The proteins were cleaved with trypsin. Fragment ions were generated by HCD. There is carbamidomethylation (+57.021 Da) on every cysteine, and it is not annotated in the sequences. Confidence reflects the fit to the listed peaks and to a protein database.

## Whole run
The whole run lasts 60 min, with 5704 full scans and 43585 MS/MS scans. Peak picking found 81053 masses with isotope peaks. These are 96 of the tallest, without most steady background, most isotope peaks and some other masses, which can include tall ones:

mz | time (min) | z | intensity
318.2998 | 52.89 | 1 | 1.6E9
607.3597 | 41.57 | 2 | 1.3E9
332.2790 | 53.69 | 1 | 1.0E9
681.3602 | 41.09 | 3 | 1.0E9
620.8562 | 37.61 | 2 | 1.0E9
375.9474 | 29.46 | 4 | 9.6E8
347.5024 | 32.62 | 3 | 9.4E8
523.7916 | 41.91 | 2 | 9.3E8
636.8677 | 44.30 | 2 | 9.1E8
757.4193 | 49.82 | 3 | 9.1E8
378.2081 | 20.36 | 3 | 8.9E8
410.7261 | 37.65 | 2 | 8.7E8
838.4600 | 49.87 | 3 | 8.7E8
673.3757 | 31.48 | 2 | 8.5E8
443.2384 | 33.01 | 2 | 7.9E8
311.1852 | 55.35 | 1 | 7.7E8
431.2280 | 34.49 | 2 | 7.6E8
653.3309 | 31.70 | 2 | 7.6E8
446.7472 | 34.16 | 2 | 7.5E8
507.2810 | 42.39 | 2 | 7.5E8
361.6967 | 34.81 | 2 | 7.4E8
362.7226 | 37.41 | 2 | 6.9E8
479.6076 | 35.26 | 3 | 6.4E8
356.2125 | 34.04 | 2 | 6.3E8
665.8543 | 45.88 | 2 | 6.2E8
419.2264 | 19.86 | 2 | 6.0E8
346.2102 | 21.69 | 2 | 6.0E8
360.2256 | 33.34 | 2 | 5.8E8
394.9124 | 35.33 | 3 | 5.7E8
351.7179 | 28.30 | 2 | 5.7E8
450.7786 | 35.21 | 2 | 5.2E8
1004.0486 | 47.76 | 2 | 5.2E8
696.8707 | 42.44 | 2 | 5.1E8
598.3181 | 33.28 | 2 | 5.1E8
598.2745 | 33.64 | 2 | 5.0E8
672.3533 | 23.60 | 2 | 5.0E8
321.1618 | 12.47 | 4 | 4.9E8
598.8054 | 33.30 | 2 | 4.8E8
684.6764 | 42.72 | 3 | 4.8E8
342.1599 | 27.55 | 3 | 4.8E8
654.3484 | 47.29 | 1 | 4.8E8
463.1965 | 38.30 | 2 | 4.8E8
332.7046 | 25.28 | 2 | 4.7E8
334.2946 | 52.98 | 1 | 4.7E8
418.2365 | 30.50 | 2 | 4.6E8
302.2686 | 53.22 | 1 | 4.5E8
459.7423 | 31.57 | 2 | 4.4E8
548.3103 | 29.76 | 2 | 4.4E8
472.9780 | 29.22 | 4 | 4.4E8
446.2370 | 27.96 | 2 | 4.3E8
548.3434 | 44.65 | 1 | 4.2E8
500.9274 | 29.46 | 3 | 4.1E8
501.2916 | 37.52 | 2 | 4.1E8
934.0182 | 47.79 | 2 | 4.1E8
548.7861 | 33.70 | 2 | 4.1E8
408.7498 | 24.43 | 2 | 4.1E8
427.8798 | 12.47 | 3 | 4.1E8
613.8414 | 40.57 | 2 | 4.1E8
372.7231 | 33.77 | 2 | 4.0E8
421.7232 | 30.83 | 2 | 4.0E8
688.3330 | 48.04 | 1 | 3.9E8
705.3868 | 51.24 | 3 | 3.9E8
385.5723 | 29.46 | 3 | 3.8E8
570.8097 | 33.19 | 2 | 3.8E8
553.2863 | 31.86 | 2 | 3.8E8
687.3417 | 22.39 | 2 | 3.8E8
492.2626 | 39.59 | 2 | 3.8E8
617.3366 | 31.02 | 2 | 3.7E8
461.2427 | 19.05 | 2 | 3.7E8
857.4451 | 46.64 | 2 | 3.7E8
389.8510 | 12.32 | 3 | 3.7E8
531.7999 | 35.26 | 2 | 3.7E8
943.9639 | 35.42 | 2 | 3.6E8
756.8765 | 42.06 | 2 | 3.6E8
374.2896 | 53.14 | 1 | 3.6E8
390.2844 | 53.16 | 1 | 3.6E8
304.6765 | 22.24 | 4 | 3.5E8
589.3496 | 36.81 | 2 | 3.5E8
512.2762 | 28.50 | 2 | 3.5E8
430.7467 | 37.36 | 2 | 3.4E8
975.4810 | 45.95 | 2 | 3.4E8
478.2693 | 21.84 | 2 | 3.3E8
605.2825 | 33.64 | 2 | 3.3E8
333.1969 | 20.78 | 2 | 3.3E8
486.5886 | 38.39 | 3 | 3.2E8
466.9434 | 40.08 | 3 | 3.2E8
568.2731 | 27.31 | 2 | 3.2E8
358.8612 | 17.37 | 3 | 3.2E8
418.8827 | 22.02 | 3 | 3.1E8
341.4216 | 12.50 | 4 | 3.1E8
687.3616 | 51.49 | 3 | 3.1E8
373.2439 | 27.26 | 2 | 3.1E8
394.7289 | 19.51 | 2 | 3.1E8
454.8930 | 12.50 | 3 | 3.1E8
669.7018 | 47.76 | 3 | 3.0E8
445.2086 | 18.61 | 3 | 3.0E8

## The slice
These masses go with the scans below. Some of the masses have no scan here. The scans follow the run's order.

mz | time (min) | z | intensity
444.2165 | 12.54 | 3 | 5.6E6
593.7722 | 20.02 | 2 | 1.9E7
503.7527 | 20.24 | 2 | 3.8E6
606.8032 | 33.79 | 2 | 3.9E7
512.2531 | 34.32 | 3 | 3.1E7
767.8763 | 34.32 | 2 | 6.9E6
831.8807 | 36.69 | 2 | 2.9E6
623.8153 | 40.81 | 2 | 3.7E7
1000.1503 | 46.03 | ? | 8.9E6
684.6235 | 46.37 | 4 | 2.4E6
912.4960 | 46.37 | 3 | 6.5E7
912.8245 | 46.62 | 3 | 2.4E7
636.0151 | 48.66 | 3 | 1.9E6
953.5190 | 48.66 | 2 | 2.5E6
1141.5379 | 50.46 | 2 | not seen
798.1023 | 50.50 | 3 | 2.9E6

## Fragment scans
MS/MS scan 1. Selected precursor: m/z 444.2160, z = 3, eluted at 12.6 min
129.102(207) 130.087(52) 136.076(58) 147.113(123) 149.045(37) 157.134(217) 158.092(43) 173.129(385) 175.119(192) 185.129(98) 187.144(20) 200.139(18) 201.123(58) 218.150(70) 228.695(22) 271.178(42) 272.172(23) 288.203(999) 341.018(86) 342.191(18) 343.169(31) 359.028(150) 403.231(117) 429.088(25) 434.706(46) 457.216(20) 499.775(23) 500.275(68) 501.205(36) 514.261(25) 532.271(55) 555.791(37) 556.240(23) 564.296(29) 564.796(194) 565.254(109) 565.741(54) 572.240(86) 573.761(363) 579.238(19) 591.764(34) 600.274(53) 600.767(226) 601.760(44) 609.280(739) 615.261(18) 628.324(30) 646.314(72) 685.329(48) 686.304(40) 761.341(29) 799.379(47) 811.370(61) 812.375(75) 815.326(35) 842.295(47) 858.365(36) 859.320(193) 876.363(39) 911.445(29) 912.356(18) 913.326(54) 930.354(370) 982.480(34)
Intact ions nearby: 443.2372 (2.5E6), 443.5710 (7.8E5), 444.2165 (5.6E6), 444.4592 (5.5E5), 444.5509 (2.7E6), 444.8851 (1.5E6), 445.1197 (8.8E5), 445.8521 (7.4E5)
Suggested sequence: LANRDDNEDLR (99%)
Labelled peaks: y1 = 175.119, y2 = 288.203, y3 = 403.231, y4 = 532.271, y5 = 646.314, y6 = 761.341, y7 = 876.363, y9++ = 573.761, y10++ = 609.280, b2 = 185.129, b6 = 685.329, b6++ = 343.169, b7 = 799.379, y1-NH3 = 158.092, y4-H2O = 514.261, y7-H2O = 858.365, y9-NH3++ = 565.254, y10-H2O++ = 600.274, y10-NH3++ = 600.767, a2 = 157.134, a3 = 271.178, ANR internal = 342.191, ANRD internal = 457.216, NRDD internal = 501.205

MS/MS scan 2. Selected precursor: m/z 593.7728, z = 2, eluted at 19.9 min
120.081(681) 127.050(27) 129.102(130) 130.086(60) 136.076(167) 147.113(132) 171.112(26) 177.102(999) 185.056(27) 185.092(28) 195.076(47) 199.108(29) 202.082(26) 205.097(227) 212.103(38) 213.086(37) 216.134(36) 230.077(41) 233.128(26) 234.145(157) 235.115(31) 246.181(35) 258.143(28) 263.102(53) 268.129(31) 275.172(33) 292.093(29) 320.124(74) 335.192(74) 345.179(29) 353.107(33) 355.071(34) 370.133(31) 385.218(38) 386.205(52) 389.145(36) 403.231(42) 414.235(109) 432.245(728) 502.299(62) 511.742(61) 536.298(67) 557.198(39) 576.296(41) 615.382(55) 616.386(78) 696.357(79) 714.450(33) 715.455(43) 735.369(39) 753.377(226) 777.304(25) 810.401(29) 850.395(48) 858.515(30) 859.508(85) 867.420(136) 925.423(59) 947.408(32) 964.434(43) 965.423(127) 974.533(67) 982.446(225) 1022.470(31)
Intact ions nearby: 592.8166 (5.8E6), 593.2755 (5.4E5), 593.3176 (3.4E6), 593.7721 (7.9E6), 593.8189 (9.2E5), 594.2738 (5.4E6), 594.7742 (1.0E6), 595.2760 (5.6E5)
Suggested sequence: GFDNGTYPTSK (99%)
Labelled peaks: y1 = 147.113, y2 = 234.145, y3 = 335.192, y4 = 432.245, y6 = 696.357, y7 = 753.377, y8 = 867.420, y9 = 982.446, b2 = 205.097, b3 = 320.124, y1-H2O = 129.102, y1-NH3 = 130.086, y2-H2O = 216.134, y4-H2O = 414.235, y7-H2O = 735.369, y8-NH3 = 850.395, y9-H2O = 964.434, y9-NH3 = 965.423, a2 = 177.102, PT-CO internal = 171.112, PT internal = 199.108, DN-CO internal = 202.082, DN internal = 230.077, FD internal = 263.102, imm. F = 120.081, imm. Y = 136.076
Probable co-eluting peptide: NPDGSVLVQQK [z=2] - b2 = 212.103, y2 = 275.172, y3 = 403.231, y4 = 502.299, y5 = 615.382, y6 = 714.450

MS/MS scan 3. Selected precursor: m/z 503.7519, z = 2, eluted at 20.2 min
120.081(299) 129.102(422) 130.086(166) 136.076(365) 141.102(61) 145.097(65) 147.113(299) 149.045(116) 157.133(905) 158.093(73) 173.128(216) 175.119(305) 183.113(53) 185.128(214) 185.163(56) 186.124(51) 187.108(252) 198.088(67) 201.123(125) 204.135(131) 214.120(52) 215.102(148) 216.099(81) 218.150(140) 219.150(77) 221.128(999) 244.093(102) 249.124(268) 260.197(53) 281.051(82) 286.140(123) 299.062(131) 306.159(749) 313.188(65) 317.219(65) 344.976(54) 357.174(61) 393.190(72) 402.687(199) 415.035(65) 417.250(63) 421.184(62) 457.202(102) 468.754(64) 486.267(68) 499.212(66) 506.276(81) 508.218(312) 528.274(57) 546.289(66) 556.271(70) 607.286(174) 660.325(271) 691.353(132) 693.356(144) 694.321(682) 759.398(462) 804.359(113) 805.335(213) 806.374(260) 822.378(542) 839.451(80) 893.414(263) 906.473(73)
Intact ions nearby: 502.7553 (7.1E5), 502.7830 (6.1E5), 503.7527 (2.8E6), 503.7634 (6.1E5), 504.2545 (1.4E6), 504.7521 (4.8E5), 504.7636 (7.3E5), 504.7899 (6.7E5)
Suggested sequence: LSDGQIMSR (90%)
Labelled peaks: y1 = 175.119, y3 = 393.190, y4 = 506.276, y6 = 691.353, y7 = 806.374, y8 = 893.414, b2 = 201.123, y1-NH3 = 158.093, b2-H2O = 183.113, a2 = 173.128

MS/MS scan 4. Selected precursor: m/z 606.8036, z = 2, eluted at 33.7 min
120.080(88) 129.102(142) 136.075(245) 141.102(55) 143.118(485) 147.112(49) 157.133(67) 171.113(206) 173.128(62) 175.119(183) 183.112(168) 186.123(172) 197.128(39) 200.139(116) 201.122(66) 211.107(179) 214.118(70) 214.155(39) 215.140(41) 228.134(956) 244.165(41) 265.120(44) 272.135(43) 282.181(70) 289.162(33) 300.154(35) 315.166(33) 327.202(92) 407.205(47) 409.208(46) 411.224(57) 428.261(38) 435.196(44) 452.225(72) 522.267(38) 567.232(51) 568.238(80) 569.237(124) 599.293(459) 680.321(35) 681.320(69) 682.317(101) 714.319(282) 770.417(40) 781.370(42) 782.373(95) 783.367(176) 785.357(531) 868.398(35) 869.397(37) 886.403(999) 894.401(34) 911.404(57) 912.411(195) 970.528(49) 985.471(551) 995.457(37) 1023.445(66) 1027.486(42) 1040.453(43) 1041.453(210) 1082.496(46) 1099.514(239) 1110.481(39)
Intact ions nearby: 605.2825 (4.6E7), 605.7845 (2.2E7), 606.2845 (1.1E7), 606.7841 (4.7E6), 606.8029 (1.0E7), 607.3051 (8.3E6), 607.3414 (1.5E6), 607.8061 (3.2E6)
Suggested sequence: INVTADFYNR (99%)
Labelled peaks: y1 = 175.119, y2 = 289.162, y3 = 452.225, y4 = 599.293, y5 = 714.319, y6 = 785.357, y7 = 886.403, y8 = 985.471, y9 = 1099.514, b2 = 228.134, b3 = 327.202, y2-NH3 = 272.135, y3-NH3 = 435.196, y7-H2O = 868.398, y9-NH3 = 1082.496, b2-NH3 = 211.107, b4-NH3 = 411.224, a2 = 200.139, VT-CO internal = 173.128, VT-H2O internal = 183.112, NV-CO internal = 186.123, VT internal = 201.122, NV internal = 214.118, NVT internal = 315.166, imm. F = 120.080, imm. Y = 136.075, y7-H2O iso1 = 869.397

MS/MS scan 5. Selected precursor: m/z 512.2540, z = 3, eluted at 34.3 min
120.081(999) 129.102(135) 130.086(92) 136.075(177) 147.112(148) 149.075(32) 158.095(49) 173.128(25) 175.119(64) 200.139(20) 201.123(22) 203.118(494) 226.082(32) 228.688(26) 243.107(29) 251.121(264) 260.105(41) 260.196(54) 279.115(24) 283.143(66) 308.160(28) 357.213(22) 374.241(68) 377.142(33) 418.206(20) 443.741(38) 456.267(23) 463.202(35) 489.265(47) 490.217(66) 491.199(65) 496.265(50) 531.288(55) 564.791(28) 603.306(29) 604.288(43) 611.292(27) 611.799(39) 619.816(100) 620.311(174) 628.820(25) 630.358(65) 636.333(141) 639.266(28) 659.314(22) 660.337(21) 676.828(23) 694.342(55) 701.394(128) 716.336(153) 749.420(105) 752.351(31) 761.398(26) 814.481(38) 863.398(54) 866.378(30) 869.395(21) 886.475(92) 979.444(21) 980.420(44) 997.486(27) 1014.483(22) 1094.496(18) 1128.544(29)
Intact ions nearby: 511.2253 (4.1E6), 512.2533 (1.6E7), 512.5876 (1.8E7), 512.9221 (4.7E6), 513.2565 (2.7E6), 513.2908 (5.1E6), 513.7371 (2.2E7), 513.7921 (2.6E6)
Suggested sequence: FMQNQHIFDNLK (99%)
Labelled peaks: y1 = 147.112, y2 = 260.196, y3 = 374.241, y4 = 489.265, y5 = 636.333, y6 = 749.420, y7 = 886.475, y7++ = 443.741, y9++ = 564.791, y10++ = 628.820, y11++ = 694.342, b2 = 279.115, y1-H2O = 129.102, y1-NH3 = 130.086, y3-NH3 = 357.213, y10-H2O++ = 619.816, y10-NH3++ = 620.311, a2 = 251.121, QN internal = 243.107, MQ internal = 260.105, FDN internal = 377.142, imm. F = 120.081

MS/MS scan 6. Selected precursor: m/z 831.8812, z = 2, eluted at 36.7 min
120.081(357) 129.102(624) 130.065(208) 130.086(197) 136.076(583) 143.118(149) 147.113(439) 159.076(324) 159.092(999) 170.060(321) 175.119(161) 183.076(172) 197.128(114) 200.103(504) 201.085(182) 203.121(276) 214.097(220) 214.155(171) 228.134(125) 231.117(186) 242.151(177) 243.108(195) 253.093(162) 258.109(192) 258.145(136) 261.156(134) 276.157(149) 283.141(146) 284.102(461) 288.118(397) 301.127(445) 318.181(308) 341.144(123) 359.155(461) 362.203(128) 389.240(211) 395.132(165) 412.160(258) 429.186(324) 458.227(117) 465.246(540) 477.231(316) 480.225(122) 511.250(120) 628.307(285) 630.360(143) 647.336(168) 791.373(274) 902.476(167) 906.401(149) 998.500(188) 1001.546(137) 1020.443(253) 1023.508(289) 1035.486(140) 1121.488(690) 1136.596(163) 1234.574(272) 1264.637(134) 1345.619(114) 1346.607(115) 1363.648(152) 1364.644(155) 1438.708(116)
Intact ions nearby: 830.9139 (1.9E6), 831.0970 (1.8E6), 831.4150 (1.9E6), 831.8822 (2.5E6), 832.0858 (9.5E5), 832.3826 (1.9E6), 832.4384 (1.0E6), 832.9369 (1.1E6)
Suggested sequence: WNQITNDYYFGNK (99%)
Labelled peaks: y1 = 147.113, y2 = 261.156, y3 = 318.181, y4 = 465.246, y5 = 628.307, y6 = 791.373, y7 = 906.401, y8 = 1020.443, y9 = 1121.488, y10 = 1234.574, b2 = 301.127, b3 = 429.186, y1-H2O = 129.102, y1-NH3 = 130.086, y11-NH3 = 1345.619, b2-NH3 = 284.102, b3-NH3 = 412.160, QI-CO internal = 214.155, QI internal = 242.151, NQ internal = 243.108, imm. F = 120.081, imm. Y = 136.076, imm. W = 159.092

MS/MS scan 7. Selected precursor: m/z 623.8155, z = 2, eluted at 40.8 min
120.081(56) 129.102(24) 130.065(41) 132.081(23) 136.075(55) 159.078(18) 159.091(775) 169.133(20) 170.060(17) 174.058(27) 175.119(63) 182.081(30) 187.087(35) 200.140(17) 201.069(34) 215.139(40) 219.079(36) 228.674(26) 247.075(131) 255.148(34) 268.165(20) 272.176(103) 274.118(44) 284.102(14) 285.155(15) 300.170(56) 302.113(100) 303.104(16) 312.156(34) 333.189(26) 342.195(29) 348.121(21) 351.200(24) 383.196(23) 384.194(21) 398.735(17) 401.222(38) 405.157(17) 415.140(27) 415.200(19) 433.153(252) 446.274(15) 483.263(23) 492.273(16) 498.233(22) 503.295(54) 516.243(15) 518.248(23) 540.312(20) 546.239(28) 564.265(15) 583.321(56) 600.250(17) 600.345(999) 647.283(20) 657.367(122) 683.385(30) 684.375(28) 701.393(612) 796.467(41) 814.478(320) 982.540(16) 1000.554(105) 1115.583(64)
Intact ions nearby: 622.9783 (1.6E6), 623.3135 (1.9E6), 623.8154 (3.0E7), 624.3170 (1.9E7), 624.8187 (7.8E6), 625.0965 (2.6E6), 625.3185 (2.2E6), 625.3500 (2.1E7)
Suggested sequence: MDWLTPGLSAR (99%)
Labelled peaks: y1 = 175.119, y3 = 333.189, y4 = 446.274, y5 = 503.295, y6 = 600.345, y7 = 701.393, y7++ = 351.200, y8 = 814.478, y9 = 1000.554, y10 = 1115.583, b2 = 247.075, b3 = 433.153, b4 = 546.239, b5 = 647.283, y6-NH3 = 583.321, y7-H2O = 683.385, y7-NH3 = 684.375, y7-H2O++ = 342.195, y8-H2O = 796.467, y8-H2O++ = 398.735, y9-H2O = 982.540, y9-NH3++ = 492.273, b3-H2O = 415.140, a2 = 219.079, a3 = 405.157, SA internal = 159.078, LT internal = 215.139, PGL internal = 268.165, WL-CO internal = 272.176, DW-CO internal = 274.118, WL internal = 300.170, DW internal = 302.113, DWL internal = 415.200, DWLT internal = 516.243, imm. W = 159.091

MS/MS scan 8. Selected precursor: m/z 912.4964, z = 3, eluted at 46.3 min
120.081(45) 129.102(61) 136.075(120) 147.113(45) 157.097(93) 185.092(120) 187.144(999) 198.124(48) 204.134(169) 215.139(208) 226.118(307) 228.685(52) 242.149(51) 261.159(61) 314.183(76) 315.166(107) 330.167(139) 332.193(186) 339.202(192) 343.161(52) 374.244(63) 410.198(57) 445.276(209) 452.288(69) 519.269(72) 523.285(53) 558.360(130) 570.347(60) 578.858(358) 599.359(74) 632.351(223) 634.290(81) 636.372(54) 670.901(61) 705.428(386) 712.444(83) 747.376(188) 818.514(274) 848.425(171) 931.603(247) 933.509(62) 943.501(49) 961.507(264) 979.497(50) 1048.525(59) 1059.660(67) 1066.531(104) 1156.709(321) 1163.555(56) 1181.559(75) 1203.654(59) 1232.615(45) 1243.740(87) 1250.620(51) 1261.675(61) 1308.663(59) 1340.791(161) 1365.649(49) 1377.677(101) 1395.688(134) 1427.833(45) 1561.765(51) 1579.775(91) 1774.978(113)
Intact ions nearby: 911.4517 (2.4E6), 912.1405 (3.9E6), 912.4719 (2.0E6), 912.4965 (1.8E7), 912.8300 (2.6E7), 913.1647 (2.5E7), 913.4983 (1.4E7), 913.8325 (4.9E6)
Suggested sequence: TIDPNGLHLPSYSPSPQLIFIIQGK (99%)
Labelled peaks: y1 = 147.113, y2 = 204.134, y3 = 332.193, y4 = 445.276, y5 = 558.360, y6 = 705.428, y7 = 818.514, y8 = 931.603, y9 = 1059.660, y10 = 1156.709, y10++ = 578.858, y11 = 1243.740, y12 = 1340.791, y12++ = 670.901, y13 = 1427.833, y16 = 1774.978, y22++ = 1203.654, b2 = 215.139, b3 = 330.167, b8 = 848.425, b9 = 961.507, b12 = 1308.663, b13 = 1395.688, b15 = 1579.775, y1-H2O = 129.102, y3-H2O = 314.183, y3-NH3 = 315.166, y10-NH3++ = 570.347, b9-H2O = 943.501, b13-H2O = 1377.677, b15-H2O = 1561.765, a2 = 187.144, a9 = 933.509, PS-CO internal = 157.097, PS internal = 185.092, PQ-CO internal = 198.124, PQ internal = 226.118, QL internal = 242.149, IF internal = 261.159, PQL internal = 339.202, LIF internal = 374.244, PQLI internal = 452.288, PNGLH internal = 519.269, PSPQL internal = 523.285, PQLIF internal = 599.359, PNGLHL internal = 632.351, PSPQLI internal = 636.372, PQLIFI internal = 712.444, imm. F = 120.081, imm. Y = 136.075

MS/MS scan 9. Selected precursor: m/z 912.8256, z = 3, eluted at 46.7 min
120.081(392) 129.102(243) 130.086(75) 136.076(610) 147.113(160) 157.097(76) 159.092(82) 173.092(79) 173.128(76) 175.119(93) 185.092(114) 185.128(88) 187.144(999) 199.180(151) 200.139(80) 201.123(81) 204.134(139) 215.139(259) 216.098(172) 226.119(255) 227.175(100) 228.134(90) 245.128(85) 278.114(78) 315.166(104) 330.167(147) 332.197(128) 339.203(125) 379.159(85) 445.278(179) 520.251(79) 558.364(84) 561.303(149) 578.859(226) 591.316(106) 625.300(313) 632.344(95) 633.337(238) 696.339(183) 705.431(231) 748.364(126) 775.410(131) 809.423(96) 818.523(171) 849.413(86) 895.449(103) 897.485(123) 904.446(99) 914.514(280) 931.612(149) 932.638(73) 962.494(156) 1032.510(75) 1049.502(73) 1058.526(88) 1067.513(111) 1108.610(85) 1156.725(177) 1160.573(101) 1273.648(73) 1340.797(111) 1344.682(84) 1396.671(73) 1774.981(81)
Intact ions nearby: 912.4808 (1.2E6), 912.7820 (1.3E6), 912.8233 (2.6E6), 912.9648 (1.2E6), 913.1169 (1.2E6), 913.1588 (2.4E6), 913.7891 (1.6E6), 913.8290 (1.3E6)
Against scan 8, the neutral mass is about 0.99 Da heavier. The peaks in common include scan 8's y5, y6, y7, y8, y10, y10++, y12 and y16. Moved by the same mass: that scan's b8 to 849.413, b9 to 962.494, b13 to 1396.671.
Suggested sequence: TIDPN[Deamidated]GLHLPSYSPSPQLIFIIQGK (90%)
Labelled peaks: y1 = 147.113, y2 = 204.134, y3 = 332.197, y4 = 445.278, y5 = 558.364, y6 = 705.431, y7 = 818.523, y8 = 931.612, y10 = 1156.725, y10++ = 578.859, y12 = 1340.797, y16 = 1774.981, b2 = 215.139, b3 = 330.167, b8 = 849.413, b9 = 962.494, b13 = 1396.671, y1-H2O = 129.102, y1-NH3 = 130.086, y3-NH3 = 315.166, a2 = 187.144, PS-CO internal = 157.097, PS internal = 185.092, LI-CO internal = 199.180, PQ internal = 226.119, LI internal = 227.175, PQL internal = 339.203, PN[Deamidated]GLH internal = 520.251, PN[Deamidated]GLHL internal = 633.337, imm. F = 120.081, imm. Y = 136.076

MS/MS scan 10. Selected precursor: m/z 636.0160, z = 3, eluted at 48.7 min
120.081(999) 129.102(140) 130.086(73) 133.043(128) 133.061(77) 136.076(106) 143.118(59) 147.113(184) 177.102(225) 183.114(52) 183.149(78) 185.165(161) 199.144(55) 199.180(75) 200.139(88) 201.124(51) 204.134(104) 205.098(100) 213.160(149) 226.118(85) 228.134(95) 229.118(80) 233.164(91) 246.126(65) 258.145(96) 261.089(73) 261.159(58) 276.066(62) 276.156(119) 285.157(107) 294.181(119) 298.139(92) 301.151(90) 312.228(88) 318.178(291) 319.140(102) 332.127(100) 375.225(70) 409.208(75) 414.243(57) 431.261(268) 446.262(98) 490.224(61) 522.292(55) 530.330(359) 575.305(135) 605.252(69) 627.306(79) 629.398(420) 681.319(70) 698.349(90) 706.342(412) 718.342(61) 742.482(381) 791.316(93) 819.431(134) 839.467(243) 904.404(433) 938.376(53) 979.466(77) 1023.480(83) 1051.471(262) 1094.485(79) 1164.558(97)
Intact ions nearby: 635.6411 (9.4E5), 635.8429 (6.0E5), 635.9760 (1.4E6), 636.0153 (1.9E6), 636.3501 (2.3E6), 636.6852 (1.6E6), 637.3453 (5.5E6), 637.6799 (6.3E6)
Suggested sequence: LPQYTDADFILVVLNGK (99%)
Labelled peaks: y1 = 147.113, y2 = 204.134, y3 = 318.178, y4 = 431.261, y5 = 530.330, y6 = 629.398, y7 = 742.482, b6 = 718.342, b8 = 904.404, b9 = 1051.471, b10 = 1164.558, y1-H2O = 129.102, y1-NH3 = 130.086, y3-NH3 = 301.151, a2 = 183.149, a9 = 1023.480, LV-CO internal = 185.165, VV internal = 199.144, LN-CO internal = 200.139, LV internal = 213.160, PQ internal = 226.118, LN internal = 228.134, FI-CO internal = 233.164, FI internal = 261.159, LNG internal = 285.157, LVV internal = 312.228, imm. F = 120.081, imm. Y = 136.076

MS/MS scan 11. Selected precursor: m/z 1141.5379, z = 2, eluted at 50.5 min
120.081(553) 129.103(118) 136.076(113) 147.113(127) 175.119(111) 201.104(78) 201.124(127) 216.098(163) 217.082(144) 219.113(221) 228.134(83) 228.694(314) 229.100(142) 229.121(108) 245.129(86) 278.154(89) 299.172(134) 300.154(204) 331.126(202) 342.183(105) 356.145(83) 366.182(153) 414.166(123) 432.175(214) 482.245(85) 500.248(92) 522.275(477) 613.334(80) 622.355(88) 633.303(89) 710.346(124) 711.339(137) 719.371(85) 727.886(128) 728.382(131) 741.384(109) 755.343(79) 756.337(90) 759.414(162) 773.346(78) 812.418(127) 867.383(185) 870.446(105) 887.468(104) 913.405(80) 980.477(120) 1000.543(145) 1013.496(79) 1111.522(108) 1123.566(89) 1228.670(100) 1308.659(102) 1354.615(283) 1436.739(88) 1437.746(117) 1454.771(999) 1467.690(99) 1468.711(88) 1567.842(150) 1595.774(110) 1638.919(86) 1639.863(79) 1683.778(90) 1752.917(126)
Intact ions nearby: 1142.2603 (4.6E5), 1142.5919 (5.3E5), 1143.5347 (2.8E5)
Suggested sequence: FAFFSSGALGWMISEEPFMK (99%)
Labelled peaks: y1 = 147.113, y2 = 278.154, y4 = 522.275, y7 = 867.383, y8 = 980.477, y9 = 1111.522, y11 = 1354.615, y12 = 1467.690, y14 = 1595.774, b2 = 219.113, b3 = 366.182, y1-H2O = 129.103, y5-H2O = 633.303, b2-H2O = 201.104, GALG internal = 299.172, EEP internal = 356.145, imm. F = 120.081
Probable co-eluting peptide: TNDTPMIGTLAGANSLLNALPEEVIQHTFNLK [z=3] - b2 = 216.098, b3 = 331.126, b4 = 432.175, y5 = 622.355, y6 = 759.414, b7 = 773.346, y7 = 887.468, y10 = 1228.670, y12 = 1454.771, y13 = 1567.842

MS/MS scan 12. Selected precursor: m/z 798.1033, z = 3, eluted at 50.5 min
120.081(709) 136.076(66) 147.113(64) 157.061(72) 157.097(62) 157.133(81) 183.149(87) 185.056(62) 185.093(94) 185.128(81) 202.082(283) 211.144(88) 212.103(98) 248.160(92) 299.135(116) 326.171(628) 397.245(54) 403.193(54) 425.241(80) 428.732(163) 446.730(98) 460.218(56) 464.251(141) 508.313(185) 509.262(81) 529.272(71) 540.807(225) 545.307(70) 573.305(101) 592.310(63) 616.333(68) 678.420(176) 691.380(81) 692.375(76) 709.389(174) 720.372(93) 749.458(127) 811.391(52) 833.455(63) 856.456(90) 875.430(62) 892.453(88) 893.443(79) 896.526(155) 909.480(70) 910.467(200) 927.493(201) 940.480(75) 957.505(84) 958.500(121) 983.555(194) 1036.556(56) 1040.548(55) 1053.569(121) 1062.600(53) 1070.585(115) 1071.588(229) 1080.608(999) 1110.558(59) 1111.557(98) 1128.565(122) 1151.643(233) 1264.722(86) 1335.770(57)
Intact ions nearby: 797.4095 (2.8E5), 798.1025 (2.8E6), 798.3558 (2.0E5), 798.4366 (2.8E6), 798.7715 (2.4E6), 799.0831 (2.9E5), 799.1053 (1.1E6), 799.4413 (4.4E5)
Suggested sequence: SNPNSPITVFAIAPSFAGIFLTK (99%)
Labelled peaks: y1 = 147.113, y2 = 248.160, y4 = 508.313, y6 = 678.420, y7 = 749.458, y8 = 896.526, y9 = 983.555, y10 = 1080.608, y10++ = 540.807, y11 = 1151.643, y12 = 1264.722, y13 = 1335.770, b2 = 202.082, b3 = 299.135, b8 = 811.391, b9 = 910.467, b11 = 1128.565, y10-H2O = 1062.600, b2-NH3 = 185.056, b9-H2O = 892.453, b9-NH3 = 893.443, b11-H2O = 1110.558, SP-CO internal = 157.097, AI-CO internal = 157.133, PI-CO internal = 183.149, SP internal = 185.093, AI internal = 185.128, PI internal = 211.144, NP internal = 212.103, PSFAG internal = 460.218, PSFAGI internal = 573.305, imm. F = 120.081

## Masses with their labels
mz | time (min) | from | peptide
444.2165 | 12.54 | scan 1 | LANRDDNEDLR
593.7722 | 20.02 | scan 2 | GFDNGTYPTSK
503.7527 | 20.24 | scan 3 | LSDGQIMSR
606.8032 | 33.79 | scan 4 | INVTADFYNR
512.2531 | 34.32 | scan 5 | FMQNQHIFDNLK
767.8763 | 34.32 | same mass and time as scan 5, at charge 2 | FMQNQHIFDNLK
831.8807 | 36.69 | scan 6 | WNQITNDYYFGNK
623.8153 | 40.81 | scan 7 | MDWLTPGLSAR
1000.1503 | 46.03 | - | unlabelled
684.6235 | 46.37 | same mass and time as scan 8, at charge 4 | TIDPNGLHLPSYSPSPQLIFIIQGK
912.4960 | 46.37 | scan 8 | TIDPNGLHLPSYSPSPQLIFIIQGK
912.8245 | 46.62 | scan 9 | TIDPN[Deamidated]GLHLPSYSPSPQLIFIIQGK
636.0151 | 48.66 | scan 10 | LPQYTDADFILVVLNGK
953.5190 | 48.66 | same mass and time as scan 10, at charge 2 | LPQYTDADFILVVLNGK
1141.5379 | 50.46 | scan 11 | FAFFSSGALGWMISEEPFMK
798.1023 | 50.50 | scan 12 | SNPNSPITVFAIAPSFAGIFLTK